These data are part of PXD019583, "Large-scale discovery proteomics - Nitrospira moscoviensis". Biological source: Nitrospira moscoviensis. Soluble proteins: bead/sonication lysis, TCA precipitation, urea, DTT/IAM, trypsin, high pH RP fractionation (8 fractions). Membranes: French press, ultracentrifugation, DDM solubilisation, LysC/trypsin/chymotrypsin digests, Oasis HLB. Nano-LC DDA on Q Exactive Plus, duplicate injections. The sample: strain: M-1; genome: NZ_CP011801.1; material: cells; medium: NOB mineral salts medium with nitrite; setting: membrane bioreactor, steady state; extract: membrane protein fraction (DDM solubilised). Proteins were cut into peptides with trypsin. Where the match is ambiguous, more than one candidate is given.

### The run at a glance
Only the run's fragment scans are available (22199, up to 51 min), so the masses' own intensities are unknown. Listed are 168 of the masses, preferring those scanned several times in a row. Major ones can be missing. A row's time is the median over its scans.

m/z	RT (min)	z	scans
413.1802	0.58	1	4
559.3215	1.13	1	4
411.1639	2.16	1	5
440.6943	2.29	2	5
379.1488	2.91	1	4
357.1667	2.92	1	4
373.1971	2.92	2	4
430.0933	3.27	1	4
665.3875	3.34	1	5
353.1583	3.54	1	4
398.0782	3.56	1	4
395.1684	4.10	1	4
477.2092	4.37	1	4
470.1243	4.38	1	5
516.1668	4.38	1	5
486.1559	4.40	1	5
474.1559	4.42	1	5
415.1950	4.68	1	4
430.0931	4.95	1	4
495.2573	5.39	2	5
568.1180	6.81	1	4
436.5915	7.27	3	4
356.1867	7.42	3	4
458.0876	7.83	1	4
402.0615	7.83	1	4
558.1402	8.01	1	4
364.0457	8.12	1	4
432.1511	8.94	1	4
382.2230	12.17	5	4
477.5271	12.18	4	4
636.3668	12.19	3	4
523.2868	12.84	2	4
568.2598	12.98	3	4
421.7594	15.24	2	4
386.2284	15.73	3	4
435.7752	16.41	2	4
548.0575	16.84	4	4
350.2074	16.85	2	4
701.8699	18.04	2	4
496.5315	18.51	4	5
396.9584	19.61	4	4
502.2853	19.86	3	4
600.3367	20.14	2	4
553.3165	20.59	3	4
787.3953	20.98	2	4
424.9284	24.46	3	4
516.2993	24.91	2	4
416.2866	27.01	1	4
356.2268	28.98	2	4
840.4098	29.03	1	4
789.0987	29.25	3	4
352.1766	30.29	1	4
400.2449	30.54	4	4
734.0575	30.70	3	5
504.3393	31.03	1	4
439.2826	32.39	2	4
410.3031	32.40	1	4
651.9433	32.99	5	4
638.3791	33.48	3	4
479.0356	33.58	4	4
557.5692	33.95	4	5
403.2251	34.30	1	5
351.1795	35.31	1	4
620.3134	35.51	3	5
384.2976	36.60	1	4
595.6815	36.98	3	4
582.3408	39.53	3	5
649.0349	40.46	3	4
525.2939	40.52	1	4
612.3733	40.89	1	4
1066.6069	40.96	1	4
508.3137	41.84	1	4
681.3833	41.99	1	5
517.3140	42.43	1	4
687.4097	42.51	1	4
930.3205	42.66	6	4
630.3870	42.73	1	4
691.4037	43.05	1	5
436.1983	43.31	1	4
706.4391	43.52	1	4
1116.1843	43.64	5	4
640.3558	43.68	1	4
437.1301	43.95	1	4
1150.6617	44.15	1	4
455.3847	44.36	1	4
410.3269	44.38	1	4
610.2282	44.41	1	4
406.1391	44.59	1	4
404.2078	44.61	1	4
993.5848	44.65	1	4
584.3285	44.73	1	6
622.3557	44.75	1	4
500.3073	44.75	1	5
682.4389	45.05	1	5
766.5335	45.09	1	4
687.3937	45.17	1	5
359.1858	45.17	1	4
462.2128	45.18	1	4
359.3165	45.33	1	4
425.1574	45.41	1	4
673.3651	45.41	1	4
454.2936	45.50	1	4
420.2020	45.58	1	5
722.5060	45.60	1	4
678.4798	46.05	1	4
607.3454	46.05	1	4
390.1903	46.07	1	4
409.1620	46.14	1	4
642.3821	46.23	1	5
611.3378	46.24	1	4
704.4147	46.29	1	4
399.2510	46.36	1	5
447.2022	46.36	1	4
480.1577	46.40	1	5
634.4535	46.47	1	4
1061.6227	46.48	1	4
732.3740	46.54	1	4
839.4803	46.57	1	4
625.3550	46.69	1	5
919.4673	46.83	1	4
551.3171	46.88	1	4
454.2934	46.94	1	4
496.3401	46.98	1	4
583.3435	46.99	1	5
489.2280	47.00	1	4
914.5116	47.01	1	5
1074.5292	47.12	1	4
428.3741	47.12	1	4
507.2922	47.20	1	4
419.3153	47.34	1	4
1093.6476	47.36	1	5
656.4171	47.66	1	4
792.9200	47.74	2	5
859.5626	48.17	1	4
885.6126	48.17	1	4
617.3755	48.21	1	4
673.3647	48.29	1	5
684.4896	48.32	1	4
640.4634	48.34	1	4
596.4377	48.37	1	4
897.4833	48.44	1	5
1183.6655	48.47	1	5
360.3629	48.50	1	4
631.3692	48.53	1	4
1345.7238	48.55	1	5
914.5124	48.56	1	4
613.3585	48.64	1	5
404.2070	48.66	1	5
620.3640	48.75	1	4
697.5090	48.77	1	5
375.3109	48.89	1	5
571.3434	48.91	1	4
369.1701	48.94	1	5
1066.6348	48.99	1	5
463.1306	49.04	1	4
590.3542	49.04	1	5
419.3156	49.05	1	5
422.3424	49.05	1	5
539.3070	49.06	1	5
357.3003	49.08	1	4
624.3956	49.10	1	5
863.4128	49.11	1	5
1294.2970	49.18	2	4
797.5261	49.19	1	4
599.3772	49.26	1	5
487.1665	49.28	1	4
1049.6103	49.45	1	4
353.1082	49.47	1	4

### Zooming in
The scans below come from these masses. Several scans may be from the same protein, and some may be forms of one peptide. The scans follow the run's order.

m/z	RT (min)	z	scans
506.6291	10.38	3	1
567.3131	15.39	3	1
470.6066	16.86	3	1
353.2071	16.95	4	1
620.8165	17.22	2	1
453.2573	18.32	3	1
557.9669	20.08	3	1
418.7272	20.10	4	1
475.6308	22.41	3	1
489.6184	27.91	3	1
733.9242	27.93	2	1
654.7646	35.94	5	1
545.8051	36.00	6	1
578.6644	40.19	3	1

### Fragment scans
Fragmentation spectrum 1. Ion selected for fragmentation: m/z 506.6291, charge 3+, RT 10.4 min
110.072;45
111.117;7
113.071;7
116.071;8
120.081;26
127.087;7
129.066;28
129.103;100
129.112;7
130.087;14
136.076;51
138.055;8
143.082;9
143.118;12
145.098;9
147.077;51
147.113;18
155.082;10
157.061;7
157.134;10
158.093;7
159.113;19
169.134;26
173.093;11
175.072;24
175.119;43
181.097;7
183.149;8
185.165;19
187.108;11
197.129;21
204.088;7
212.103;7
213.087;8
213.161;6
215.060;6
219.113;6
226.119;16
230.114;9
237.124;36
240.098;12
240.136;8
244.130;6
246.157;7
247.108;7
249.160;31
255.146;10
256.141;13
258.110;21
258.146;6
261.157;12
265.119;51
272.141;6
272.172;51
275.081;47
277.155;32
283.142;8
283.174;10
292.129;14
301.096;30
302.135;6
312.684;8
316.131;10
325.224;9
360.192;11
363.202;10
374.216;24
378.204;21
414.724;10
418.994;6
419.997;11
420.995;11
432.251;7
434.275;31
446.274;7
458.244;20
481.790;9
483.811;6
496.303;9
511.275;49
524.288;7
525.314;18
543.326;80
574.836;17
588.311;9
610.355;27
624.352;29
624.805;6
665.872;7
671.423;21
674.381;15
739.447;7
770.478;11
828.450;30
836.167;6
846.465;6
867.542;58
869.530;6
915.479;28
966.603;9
Peptide call: SSTYIVPVKPGKGGK
Estimated confidence: confident
Peak assignments: 129.10 [y1-H2O], 543.33 [y6], 867.54 [y9], 147.08 [a2], 136.08 [Imm-Y], 434.28 [y9 2+], 175.07 [b2], 258.11 [b3-H2O], 378.20 [internal TYI], 671.42 [y7], 147.11 [y1], 130.09 [y1-NH3], 261.16 [y3], 187.11 [y2-NH3], 360.19 [internal TYI-H2O], 325.22 [internal PVK], 966.60 [y10], 157.06 [b2-H2O], 446.27 [y5], 244.13 [y3-NH3], 483.81 [y10 2+]

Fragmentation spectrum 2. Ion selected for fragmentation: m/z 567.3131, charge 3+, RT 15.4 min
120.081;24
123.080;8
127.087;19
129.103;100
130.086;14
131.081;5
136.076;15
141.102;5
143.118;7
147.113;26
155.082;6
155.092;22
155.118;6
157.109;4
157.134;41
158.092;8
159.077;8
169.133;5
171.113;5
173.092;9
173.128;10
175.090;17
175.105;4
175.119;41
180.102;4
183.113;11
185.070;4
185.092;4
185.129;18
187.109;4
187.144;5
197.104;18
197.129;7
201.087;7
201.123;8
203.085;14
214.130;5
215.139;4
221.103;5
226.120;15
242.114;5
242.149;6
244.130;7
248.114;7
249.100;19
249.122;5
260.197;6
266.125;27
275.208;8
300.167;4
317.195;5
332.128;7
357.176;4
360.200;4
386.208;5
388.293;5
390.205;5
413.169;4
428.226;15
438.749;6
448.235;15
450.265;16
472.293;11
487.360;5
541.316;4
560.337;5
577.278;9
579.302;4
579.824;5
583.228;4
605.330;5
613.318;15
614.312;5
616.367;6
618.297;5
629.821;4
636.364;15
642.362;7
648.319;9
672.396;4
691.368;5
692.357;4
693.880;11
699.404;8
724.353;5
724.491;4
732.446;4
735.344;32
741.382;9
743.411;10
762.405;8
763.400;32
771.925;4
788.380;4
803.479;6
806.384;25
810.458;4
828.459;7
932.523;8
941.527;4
Peptide call: GRVDLTVSLQGGRGQR as its M+1 isotope
Estimated confidence: probable
Peak assignments: 175.12 [y1], 197.10 [b2-NH3], 636.36 [y12 2+], 613.32 [y6-NH3], 428.23 [b4], 693.88 [y13 2+], 743.41 [y14 2+], 741.38 [y7-NH3], 158.09 [y1-NH3], 828.46 [b8], 642.36 [b6], 214.13 [b2], 579.82 [y11 2+], 810.46 [b8-H2O], 360.20 [y3], 541.32 [b5], 157.11 [y1-H2O]

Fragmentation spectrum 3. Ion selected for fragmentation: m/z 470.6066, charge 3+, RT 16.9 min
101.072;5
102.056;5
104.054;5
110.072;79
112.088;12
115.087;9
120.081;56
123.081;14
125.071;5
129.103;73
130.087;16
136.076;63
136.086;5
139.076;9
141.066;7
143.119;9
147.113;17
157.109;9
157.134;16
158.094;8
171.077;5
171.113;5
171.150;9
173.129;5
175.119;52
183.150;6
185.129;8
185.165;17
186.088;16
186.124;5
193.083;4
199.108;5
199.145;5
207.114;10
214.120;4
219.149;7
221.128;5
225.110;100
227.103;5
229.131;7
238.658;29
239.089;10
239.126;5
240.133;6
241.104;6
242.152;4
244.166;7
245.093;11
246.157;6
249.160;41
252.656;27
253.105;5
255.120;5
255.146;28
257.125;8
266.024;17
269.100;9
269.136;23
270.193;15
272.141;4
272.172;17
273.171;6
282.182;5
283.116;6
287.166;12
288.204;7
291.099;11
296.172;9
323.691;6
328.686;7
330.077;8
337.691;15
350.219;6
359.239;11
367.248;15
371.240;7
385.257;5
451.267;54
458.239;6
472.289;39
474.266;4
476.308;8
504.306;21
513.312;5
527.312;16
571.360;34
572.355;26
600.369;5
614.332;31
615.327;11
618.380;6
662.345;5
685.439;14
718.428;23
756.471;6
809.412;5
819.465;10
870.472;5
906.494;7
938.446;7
Peptide call: RIPHSTFVSIPR
Estimated confidence: confident
Peak assignments: 110.07 [Imm-H], 120.08 [Imm-F], 175.12 [y1], 472.29 [y4], 571.36 [y5], 255.15 [y2-NH3], 252.66 [b4 2+], 718.43 [y6], 504.31 [b4], 272.17 [y2], 337.69 [b6-H2O 2+], 270.19 [b2], 367.25 [b3], 112.09 [Imm-R-NH3], 287.17 [b5-H2O 2+], 157.11 [y1-H2O], 296.17 [b5 2+], 158.09 [y1-NH3], 476.31 [a4], 350.22 [b3-NH3], 385.26 [y3]
Looks chimeric with: VIQKEFSTDLAR [z=3] - 246.16 [y2], 359.24 [y3], 474.27 [y4], 662.35 [y6], 809.41 [y7]

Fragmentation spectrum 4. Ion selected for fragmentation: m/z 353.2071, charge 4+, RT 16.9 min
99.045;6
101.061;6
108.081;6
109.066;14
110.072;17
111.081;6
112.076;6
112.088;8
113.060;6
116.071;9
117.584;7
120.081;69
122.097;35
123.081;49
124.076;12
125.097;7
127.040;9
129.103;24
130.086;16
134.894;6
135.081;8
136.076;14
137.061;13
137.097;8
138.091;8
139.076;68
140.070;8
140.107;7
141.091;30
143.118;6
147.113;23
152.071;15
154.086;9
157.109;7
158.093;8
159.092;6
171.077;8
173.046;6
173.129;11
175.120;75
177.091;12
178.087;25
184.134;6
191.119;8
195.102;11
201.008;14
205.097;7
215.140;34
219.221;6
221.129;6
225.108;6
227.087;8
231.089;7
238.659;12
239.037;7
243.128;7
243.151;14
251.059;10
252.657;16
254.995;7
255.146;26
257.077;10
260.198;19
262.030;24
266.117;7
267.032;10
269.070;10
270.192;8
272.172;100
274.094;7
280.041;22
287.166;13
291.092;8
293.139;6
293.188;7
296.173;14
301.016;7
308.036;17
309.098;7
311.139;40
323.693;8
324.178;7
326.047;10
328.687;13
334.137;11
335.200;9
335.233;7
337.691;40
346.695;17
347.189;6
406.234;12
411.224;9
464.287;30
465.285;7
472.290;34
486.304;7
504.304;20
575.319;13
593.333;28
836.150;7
Same neutral mass as scan 3, at another charge and at about the same time. Shared peaks include that scan's b2, b4, b4 2+, b5 2+, y1, y2 and y4.
Peptide call: RIPHSTFVSIPR
Estimated confidence: confident
Peak assignments: 272.17 [y2], 175.12 [y1], 120.08 [Imm-F], 337.69 [b6-H2O 2+], 472.29 [y4], 255.15 [y2-NH3], 504.30 [b4], 110.07 [Imm-H], 346.70 [b6 2+], 252.66 [b4 2+], 296.17 [b5 2+], 287.17 [b5-H2O 2+], 411.22 [b7-H2O 2+], 112.09 [Imm-R-NH3], 158.09 [y1-NH3], 270.19 [b2], 157.11 [y1-H2O]

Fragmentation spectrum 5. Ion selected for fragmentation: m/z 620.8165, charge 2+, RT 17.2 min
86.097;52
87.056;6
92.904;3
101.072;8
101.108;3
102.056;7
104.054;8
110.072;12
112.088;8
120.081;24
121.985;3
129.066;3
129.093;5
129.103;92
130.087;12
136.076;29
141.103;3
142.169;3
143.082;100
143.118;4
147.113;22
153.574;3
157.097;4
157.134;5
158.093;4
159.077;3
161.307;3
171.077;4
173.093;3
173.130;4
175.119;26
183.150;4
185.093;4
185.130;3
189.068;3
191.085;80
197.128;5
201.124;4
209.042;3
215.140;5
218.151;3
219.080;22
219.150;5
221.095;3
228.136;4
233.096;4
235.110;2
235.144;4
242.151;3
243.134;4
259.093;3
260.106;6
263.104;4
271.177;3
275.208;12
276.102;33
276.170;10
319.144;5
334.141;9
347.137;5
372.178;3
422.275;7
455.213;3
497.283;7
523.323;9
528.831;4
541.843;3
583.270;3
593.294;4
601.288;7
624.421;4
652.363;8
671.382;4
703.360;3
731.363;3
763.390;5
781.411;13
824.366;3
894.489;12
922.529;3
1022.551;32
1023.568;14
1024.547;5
Peptide call: SMGALEETFKK
Estimated confidence: confident
Peak assignments: 129.10 [y1-H2O], 191.09 [a2], 86.10 [Imm-L/I], 276.10 [b3], 1022.55 [y9], 120.08 [Imm-F], 147.11 [y1], 219.08 [b2], 781.41 [y6], 894.49 [y7], 275.21 [y2], 130.09 [y1-NH3], 276.17 [internal FK], 523.32 [y4], 652.36 [y5], 104.05 [Imm-M], 101.07 [internal GA-CO], 422.28 [y3], 102.06 [Imm-E], 260.11 [internal MGA], 319.14 [a4], 157.13 [internal AL-CO], 347.14 [b4], 215.14 [internal LE-CO], 763.39 [y6-H2O], 243.13 [internal LE], 242.15 [internal GAL], 129.07 [internal GA], 259.09 [internal EE], 185.13 [internal AL], 372.18 [internal LEE], 189.07 [internal MG], 101.11 [Imm-K]

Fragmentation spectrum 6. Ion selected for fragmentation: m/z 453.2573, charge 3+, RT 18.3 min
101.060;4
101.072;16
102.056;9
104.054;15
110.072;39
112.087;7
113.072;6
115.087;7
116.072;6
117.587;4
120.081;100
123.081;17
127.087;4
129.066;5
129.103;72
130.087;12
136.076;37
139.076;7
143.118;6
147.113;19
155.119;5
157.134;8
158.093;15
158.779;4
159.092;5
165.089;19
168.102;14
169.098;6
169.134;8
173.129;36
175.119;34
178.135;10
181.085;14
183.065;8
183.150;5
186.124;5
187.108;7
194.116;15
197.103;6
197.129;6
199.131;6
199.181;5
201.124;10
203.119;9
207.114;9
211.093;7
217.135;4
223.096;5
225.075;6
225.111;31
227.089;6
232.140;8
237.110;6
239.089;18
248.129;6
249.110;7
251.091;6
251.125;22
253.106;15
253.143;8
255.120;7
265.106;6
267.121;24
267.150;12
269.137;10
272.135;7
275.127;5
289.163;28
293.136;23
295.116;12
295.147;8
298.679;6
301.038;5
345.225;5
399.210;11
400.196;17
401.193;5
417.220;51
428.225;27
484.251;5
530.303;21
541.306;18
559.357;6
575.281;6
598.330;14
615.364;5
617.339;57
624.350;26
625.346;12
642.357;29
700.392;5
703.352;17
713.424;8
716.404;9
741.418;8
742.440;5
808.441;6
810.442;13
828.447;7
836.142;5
Peptide call: GRVDLTVSLQGGR
Estimated confidence: confident
Peak assignments: 617.34 [y6], 417.22 [y4], 175.12 [y1], 642.36 [b6], 289.16 [y3], 428.23 [b4], 624.35 [b6-H2O], 530.30 [y5], 541.31 [b5], 400.20 [y4-NH3], 101.07 [Imm-Q], 158.09 [y1-NH3], 810.44 [b8-H2O], 399.21 [y4-H2O], 716.40 [y7], 741.42 [b7], 232.14 [y2], 272.14 [y3-NH3], 112.09 [Imm-R-NH3], 828.45 [b8], 197.10 [b2-NH3]

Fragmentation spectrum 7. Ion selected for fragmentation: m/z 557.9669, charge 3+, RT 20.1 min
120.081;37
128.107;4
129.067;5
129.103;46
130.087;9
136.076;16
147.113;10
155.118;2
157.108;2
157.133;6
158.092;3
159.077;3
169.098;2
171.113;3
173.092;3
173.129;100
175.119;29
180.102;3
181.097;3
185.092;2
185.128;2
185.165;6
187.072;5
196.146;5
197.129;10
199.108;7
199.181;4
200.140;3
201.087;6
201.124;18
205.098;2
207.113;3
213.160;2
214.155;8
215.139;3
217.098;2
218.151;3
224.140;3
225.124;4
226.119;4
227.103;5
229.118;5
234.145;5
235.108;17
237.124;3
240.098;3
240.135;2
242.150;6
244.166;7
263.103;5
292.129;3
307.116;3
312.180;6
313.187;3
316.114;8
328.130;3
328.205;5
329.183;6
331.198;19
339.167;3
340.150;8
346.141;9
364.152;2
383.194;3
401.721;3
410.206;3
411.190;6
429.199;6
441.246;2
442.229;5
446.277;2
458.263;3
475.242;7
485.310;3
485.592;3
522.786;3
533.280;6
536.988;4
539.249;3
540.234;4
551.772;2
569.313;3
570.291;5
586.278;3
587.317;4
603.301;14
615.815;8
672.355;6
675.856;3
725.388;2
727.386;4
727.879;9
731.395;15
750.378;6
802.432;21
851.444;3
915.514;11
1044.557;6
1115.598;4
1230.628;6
Peptide call: SLQLDAELAKQYHR
Estimated confidence: confident
Peak assignments: 173.13 [a2], 175.12 [y1], 802.43 [y6], 201.12 [b2], 136.08 [Imm-Y], 731.40 [y5], 603.30 [y4], 915.51 [y7], 727.88 [y12-NH3 2+], 615.82 [y10 2+], 316.11 [internal DAE], 214.16 [internal LQ-CO], 475.24 [y3], 201.09 [internal AE], 672.36 [y11 2+], 1230.63 [y10], 312.18 [y2], 1044.56 [y8], 157.13 [internal LA-CO], 429.20 [internal LDAE], 242.15 [internal LQ], 329.18 [b3], 229.12 [internal LD], 187.07 [internal DA], 727.39 [y12-H2O 2+], 1115.60 [y9], 158.09 [y1-NH3], 159.08 [internal DA-CO], 522.79 [y8 2+], 401.72 [y6 2+], 292.13 [internal QY], 200.14 [internal AK], 173.09 [internal AE-CO], 458.26 [y7 2+], 586.28 [y4-NH3], 157.11 [y1-H2O], 185.13 [internal LA]

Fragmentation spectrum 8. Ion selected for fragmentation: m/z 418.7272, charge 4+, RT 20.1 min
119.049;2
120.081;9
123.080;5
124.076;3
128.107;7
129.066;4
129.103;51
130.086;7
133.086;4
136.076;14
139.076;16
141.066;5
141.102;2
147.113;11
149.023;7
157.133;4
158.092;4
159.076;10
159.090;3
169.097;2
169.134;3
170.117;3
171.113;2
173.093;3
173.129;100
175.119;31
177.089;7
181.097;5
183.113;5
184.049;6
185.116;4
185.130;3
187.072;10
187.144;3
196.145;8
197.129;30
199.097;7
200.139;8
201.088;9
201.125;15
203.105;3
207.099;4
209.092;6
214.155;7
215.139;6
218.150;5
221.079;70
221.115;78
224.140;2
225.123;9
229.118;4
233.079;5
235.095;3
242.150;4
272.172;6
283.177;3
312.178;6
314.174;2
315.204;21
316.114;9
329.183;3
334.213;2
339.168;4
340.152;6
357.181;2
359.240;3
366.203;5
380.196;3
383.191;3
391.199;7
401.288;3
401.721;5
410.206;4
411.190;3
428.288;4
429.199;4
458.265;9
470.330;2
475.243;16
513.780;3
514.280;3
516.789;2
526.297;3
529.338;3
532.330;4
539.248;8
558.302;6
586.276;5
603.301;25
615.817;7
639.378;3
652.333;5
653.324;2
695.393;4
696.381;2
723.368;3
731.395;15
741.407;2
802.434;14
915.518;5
Same neutral mass as scan 7, in a different charge state and at about the same time. Recurring here: scan 7's y3, y4, y5, y6, y6 2+, y7, y7 2+ and y10 2+.
Peptide call: SLQLDAELAKQYHR
Estimated confidence: confident
Peak assignments: 173.13 [a2], 175.12 [y1], 603.30 [y4], 475.24 [y3], 731.40 [y5], 201.13 [b2], 802.43 [y6], 136.08 [Imm-Y], 316.11 [internal DAE], 458.27 [y7 2+], 615.82 [y10 2+], 558.30 [y9 2+], 312.18 [y2], 183.11 [b2-H2O], 366.20 [y5 2+], 586.28 [y4-NH3], 401.72 [y6 2+], 915.52 [y7], 158.09 [y1-NH3], 429.20 [internal LDAE], 514.28 [y8-H2O 2+ M+1], 513.78 [y8-H2O 2+], 329.18 [b3], 526.30 [b10-H2O 2+], 357.18 [internal QLD], 314.17 [internal AEL]

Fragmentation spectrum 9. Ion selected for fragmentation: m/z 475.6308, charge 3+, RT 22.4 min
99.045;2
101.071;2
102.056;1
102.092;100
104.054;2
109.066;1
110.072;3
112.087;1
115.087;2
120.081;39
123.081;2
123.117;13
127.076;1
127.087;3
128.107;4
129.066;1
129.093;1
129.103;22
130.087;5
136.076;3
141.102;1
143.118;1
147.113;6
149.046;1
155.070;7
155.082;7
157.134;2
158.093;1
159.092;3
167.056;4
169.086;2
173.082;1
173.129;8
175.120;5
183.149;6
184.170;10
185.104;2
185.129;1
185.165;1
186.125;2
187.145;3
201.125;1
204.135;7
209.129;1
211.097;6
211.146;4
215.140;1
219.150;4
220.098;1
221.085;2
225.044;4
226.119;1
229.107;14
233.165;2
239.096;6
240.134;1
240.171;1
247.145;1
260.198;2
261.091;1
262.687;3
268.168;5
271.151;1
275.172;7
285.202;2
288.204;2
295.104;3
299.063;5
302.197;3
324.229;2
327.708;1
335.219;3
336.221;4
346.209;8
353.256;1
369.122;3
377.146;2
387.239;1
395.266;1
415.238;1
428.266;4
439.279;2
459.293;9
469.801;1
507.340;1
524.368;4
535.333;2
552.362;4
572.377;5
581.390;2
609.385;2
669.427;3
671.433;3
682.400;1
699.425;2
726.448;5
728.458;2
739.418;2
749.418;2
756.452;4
Peptide call: KRPGLFGPLLAAGK
Estimated confidence: confident
Peak assignments: 120.08 [Imm-F], 129.10 [y1-H2O], 459.29 [y5], 346.21 [y4], 204.14 [y2], 275.17 [y3], 147.11 [y1], 268.17 [b5-NH3 2+], 572.38 [y6], 726.45 [y8], 130.09 [y1-NH3], 552.36 [b5], 756.45 [b7], 524.37 [a5], 671.43 [a6], 335.22 [y7 2+], 669.43 [y7], 535.33 [b5-NH3], 186.13 [y2-H2O], 699.43 [b6], 324.23 [internal PLL], 285.20 [b2], 439.28 [b4], 728.46 [a7], 395.27 [internal PLLA], 112.09 [Imm-R-NH3], 682.40 [b6-NH3], 415.24 [internal PGLF]

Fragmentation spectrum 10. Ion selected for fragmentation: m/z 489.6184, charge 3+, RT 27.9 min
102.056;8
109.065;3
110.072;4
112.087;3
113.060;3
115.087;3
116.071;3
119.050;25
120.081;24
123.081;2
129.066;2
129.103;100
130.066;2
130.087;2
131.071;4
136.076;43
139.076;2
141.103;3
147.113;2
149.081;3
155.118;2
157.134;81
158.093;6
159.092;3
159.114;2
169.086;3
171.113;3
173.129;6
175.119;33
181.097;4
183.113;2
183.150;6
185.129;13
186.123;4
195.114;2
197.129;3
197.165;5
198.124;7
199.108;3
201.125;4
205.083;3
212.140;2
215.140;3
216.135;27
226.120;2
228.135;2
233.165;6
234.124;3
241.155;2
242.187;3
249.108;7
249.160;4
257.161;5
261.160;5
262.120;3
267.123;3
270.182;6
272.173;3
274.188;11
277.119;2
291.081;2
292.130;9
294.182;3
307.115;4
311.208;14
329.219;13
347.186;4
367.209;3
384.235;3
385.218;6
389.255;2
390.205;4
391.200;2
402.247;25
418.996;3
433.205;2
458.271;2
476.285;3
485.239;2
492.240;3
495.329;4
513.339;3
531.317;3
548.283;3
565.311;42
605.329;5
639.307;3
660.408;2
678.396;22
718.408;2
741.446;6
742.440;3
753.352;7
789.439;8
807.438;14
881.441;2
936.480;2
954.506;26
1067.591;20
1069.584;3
Peptide call: AISKLFELYQVR
Estimated confidence: confident
Peak assignments: 157.13 [a2], 136.08 [Imm-Y], 565.31 [y4], 175.12 [y1], 216.14 [internal SK], 954.51 [y7], 402.25 [y3], 120.08 [Imm-F], 678.40 [y5], 1067.59 [y8], 311.21 [internal ISK-H2O], 807.44 [y6], 329.22 [internal ISK], 185.13 [b2], 274.19 [y2], 292.13 [internal YQ], 102.06 [Imm-E], 198.12 [internal SK-H2O], 158.09 [y1-NH3], 385.22 [y3-NH3], 233.17 [internal LF-CO], 173.13 [internal IS-CO], 257.16 [y2-NH3], 261.16 [internal LF], 495.33 [b5-H2O], 390.21 [internal LFE], 201.13 [internal IS], 548.28 [y4-NH3], 384.24 [y3-H2O], 513.34 [b5], 242.19 [internal KL], 112.09 [Imm-R-NH3], 476.29 [internal SKLF], 183.11 [internal IS-H2O], 277.12 [internal FE], 389.26 [internal KLF], 660.41 [b6], 228.14 [internal QV], 391.20 [internal YQV]

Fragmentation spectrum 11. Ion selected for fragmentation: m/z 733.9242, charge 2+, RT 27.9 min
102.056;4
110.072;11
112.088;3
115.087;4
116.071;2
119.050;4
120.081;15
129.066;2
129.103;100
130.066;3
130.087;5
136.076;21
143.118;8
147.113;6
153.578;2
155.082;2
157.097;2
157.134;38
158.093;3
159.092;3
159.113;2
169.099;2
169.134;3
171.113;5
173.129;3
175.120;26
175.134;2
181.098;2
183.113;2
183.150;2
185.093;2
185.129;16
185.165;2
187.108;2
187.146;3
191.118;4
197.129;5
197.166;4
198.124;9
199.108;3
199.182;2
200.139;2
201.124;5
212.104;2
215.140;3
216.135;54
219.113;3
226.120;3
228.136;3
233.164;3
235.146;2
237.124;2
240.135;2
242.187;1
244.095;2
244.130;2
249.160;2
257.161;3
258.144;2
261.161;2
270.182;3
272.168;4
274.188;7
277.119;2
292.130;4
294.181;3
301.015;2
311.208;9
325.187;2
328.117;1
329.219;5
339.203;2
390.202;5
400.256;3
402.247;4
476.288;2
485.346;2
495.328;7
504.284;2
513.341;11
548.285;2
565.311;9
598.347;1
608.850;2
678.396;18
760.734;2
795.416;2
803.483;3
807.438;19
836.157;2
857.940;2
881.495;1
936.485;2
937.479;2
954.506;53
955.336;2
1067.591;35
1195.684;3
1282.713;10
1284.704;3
The same neutral mass as scan 10, in a different charge state and at about the same time. Recurring here: that scan's y1, y2, y3, y4, y5, y6, y7 and y8.
Peptide call: AISKLFELYQVR
Estimated confidence: confident
Peak assignments: 216.14 [internal SK], 954.51 [y7], 157.13 [a2], 1067.59 [y8], 175.12 [y1], 136.08 [Imm-Y], 807.44 [y6], 678.40 [y5], 185.13 [b2], 120.08 [Imm-F], 513.34 [b5], 1282.71 [y10], 311.21 [internal ISK-H2O], 198.12 [internal SK-H2O], 565.31 [y4], 495.33 [b5-H2O], 274.19 [y2], 329.22 [internal ISK], 201.12 [internal IS], 390.20 [internal LFE], 292.13 [internal YQ], 102.06 [Imm-E], 402.25 [y3], 400.26 [b4], 112.09 [Imm-R-NH3], 158.09 [y1-NH3], 173.13 [internal IS-CO], 1195.68 [y9], 233.16 [internal LF-CO], 228.14 [internal QV], 257.16 [y2-NH3], 277.12 [internal FE], 548.29 [y4-NH3], 183.11 [internal IS-H2O], 485.35 [a5], 476.29 [internal SKLF], 200.14 [internal QV-CO], 937.48 [y7-NH3], 504.28 [internal LYQV], 261.16 [internal LF], 598.35 [y9 2+], 242.19 [internal KL]

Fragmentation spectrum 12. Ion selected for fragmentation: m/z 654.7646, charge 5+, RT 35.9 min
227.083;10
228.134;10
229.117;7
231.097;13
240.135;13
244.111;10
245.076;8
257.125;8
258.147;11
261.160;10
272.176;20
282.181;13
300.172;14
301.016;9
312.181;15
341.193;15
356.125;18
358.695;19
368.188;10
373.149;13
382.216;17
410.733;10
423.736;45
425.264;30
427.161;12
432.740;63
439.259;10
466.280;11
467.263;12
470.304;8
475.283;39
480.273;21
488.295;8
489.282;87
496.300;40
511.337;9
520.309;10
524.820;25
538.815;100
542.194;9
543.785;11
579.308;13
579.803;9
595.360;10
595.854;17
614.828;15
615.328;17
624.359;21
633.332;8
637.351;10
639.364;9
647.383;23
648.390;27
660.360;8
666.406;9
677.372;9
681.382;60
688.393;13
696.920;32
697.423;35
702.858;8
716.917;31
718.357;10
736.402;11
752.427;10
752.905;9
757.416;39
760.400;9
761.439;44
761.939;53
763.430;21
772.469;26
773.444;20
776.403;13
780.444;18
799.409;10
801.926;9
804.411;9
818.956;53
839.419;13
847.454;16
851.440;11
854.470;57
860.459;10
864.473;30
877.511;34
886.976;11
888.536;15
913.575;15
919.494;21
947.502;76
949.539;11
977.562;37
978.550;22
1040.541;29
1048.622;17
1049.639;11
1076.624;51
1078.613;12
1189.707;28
Peptide call: IGAIRHDTLVIWGEADEVFRLPVGQALHR as its M+1 isotope
Estimated confidence: confident
Peak assignments: 538.82 [b10 2+], 489.28 [b9 2+], 947.50 [y17 2+], 432.74 [b8 2+], 681.38 [y6], 854.47 [y15 2+], 761.94 [y13 2+ M+1], 818.96 [y14 2+], 1076.62 [b10], 423.74 [b8-H2O 2+], 761.44 [y13 2+], 496.30 [y4], 977.56 [b9], 697.42 [y12 2+ M+1], 877.51 [y8], 696.92 [y12 2+], 716.92 [b13 2+], 425.26 [y3], 864.47 [b8], 1040.54 [y18 2+], 1189.71 [b11], 648.39 [b6], 647.38 [y11 2+], 763.43 [b7], 624.36 [y5], 480.27 [b9-H2O 2+], 272.18 [internal IW-CO], 780.44 [y7], 382.22 [b7 2+], 847.45 [b8-NH3], 341.19 [y6 2+], 312.18 [y2], 300.17 [internal IW], 373.15 [internal WGE], 688.39 [b12 2+], 752.43 [y13-H2O 2+], 595.36 [b11 2+], 439.26 [y8 2+], 244.11 [internal WG], 511.34 [b5], 760.40 [b20 3+], 245.08 [internal DE], 257.13 [internal GQA], 229.12 [internal EV]

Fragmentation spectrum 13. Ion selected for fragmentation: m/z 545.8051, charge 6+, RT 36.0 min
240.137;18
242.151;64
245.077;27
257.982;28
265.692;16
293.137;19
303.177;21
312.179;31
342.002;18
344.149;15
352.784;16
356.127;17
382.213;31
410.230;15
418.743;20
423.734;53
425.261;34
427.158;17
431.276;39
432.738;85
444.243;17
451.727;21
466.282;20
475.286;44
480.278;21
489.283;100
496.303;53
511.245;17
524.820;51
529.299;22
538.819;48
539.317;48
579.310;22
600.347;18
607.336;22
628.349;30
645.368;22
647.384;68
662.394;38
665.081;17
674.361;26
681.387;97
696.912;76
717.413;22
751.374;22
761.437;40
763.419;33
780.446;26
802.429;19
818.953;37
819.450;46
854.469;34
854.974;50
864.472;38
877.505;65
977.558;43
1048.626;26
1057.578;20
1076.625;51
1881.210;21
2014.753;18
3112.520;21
Peptide call: IGAIRHDTLVIWGEADEVFRLPVGQALHR as its M+1 isotope
Estimated confidence: confident
Peak assignments: 489.28 [b9 2+], 681.39 [y6], 432.74 [b8 2+], 696.91 [y12 2+], 647.38 [y11 2+], 877.51 [y8], 242.15 [b3], 496.30 [y4], 423.73 [b8-H2O 2+], 1076.63 [b10], 854.97 [y15 2+ M+1], 539.32 [b10 2+ M+1], 538.82 [b10 2+], 819.45 [y14 2+ M+1], 977.56 [b9], 761.44 [y13 2+], 864.47 [b8], 818.95 [y14 2+], 425.26 [y3], 854.47 [y15 2+], 763.42 [b7], 312.18 [y2], 382.21 [b7 2+], 245.08 [internal DE], 780.45 [y7], 1048.63 [a10], 607.34 [y5-NH3], 480.28 [b9-H2O 2+], 240.14 [y4-NH3 2+], 344.15 [internal DEV]

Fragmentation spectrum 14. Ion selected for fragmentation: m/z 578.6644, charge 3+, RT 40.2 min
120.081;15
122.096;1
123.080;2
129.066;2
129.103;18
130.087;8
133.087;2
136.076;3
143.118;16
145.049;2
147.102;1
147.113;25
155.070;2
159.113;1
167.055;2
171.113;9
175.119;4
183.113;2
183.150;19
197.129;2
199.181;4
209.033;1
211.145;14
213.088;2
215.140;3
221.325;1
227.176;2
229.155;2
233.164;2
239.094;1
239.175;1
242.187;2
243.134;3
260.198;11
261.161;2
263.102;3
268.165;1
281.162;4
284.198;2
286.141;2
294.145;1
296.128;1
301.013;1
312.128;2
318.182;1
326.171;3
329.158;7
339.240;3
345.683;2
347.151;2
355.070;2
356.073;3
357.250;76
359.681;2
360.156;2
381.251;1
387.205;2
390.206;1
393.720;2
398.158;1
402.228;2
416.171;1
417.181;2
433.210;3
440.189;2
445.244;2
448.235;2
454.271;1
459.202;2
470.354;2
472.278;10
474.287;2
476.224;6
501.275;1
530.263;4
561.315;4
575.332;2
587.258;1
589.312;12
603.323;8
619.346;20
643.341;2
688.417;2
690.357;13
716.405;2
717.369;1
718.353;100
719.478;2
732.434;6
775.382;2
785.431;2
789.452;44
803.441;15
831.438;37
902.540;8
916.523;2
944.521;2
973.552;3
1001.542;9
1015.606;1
Peptide call: no peptide assigned

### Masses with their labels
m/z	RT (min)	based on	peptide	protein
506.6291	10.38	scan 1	SSTYIVPVKPGKGGK	Uncharacterized protein (A0A0K2GCW2)
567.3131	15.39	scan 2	GRVDLTVSLQGGRGQR as its M+1 isotope	Stress-induced protein (A0A0K2GD28)
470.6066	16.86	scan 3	RIPHSTFVSIPR	Putative 2-hydroxy-6-ketonona-2,4-dienedioate hydrolase (A0A0K2G9B0)
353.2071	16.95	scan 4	RIPHSTFVSIPR	Putative 2-hydroxy-6-ketonona-2,4-dienedioate hydrolase (A0A0K2G9B0)
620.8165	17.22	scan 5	SMGALEETFKK	Stress-induced protein (A0A0K2GD28)
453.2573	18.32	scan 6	GRVDLTVSLQGGR	Stress-induced protein (A0A0K2GD28)
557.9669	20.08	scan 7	SLQLDAELAKQYHR	Stress-induced protein (A0A0K2GD28)
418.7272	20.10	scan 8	SLQLDAELAKQYHR	Stress-induced protein (A0A0K2GD28)
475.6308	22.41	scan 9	KRPGLFGPLLAAGK	Putative 2-hydroxy-6-ketonona-2,4-dienedioate hydrolase (A0A0K2G9B0)
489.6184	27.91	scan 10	AISKLFELYQVR	Uncharacterized protein (A0A0K2GCW2)
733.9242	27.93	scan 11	AISKLFELYQVR	Uncharacterized protein (A0A0K2GCW2)
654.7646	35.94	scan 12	IGAIRHDTLVIWGEADEVFRLPVGQALHR as its M+1 isotope	Putative 2-hydroxy-6-ketonona-2,4-dienedioate hydrolase (A0A0K2G9B0)
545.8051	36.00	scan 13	IGAIRHDTLVIWGEADEVFRLPVGQALHR as its M+1 isotope	Putative 2-hydroxy-6-ketonona-2,4-dienedioate hydrolase (A0A0K2G9B0)
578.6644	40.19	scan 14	unlabelled	-

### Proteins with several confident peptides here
- Scans 1, 10 and 11: 2 peptides of Uncharacterized protein (NITMOv2_2386, A0A0K2GCW2). These scans cover residues 31-42 and 55-69 of its 104 residues.
- Scans 2, 5, 6, 7 and 8: 4 peptides of Stress-induced protein (NITMOv2_2080, A0A0K2GD28). These scans cover residues 39-49 and 58-87 of its 289 residues.
- Scans 3, 4, 9, 12 and 13: 3 peptides of Putative 2-hydroxy-6-ketonona-2,4-dienedioate hydrolase (NITMOv2_1094, A0A0K2G9B0). These scans cover residues 205-218 and 231-271 of its 294 residues.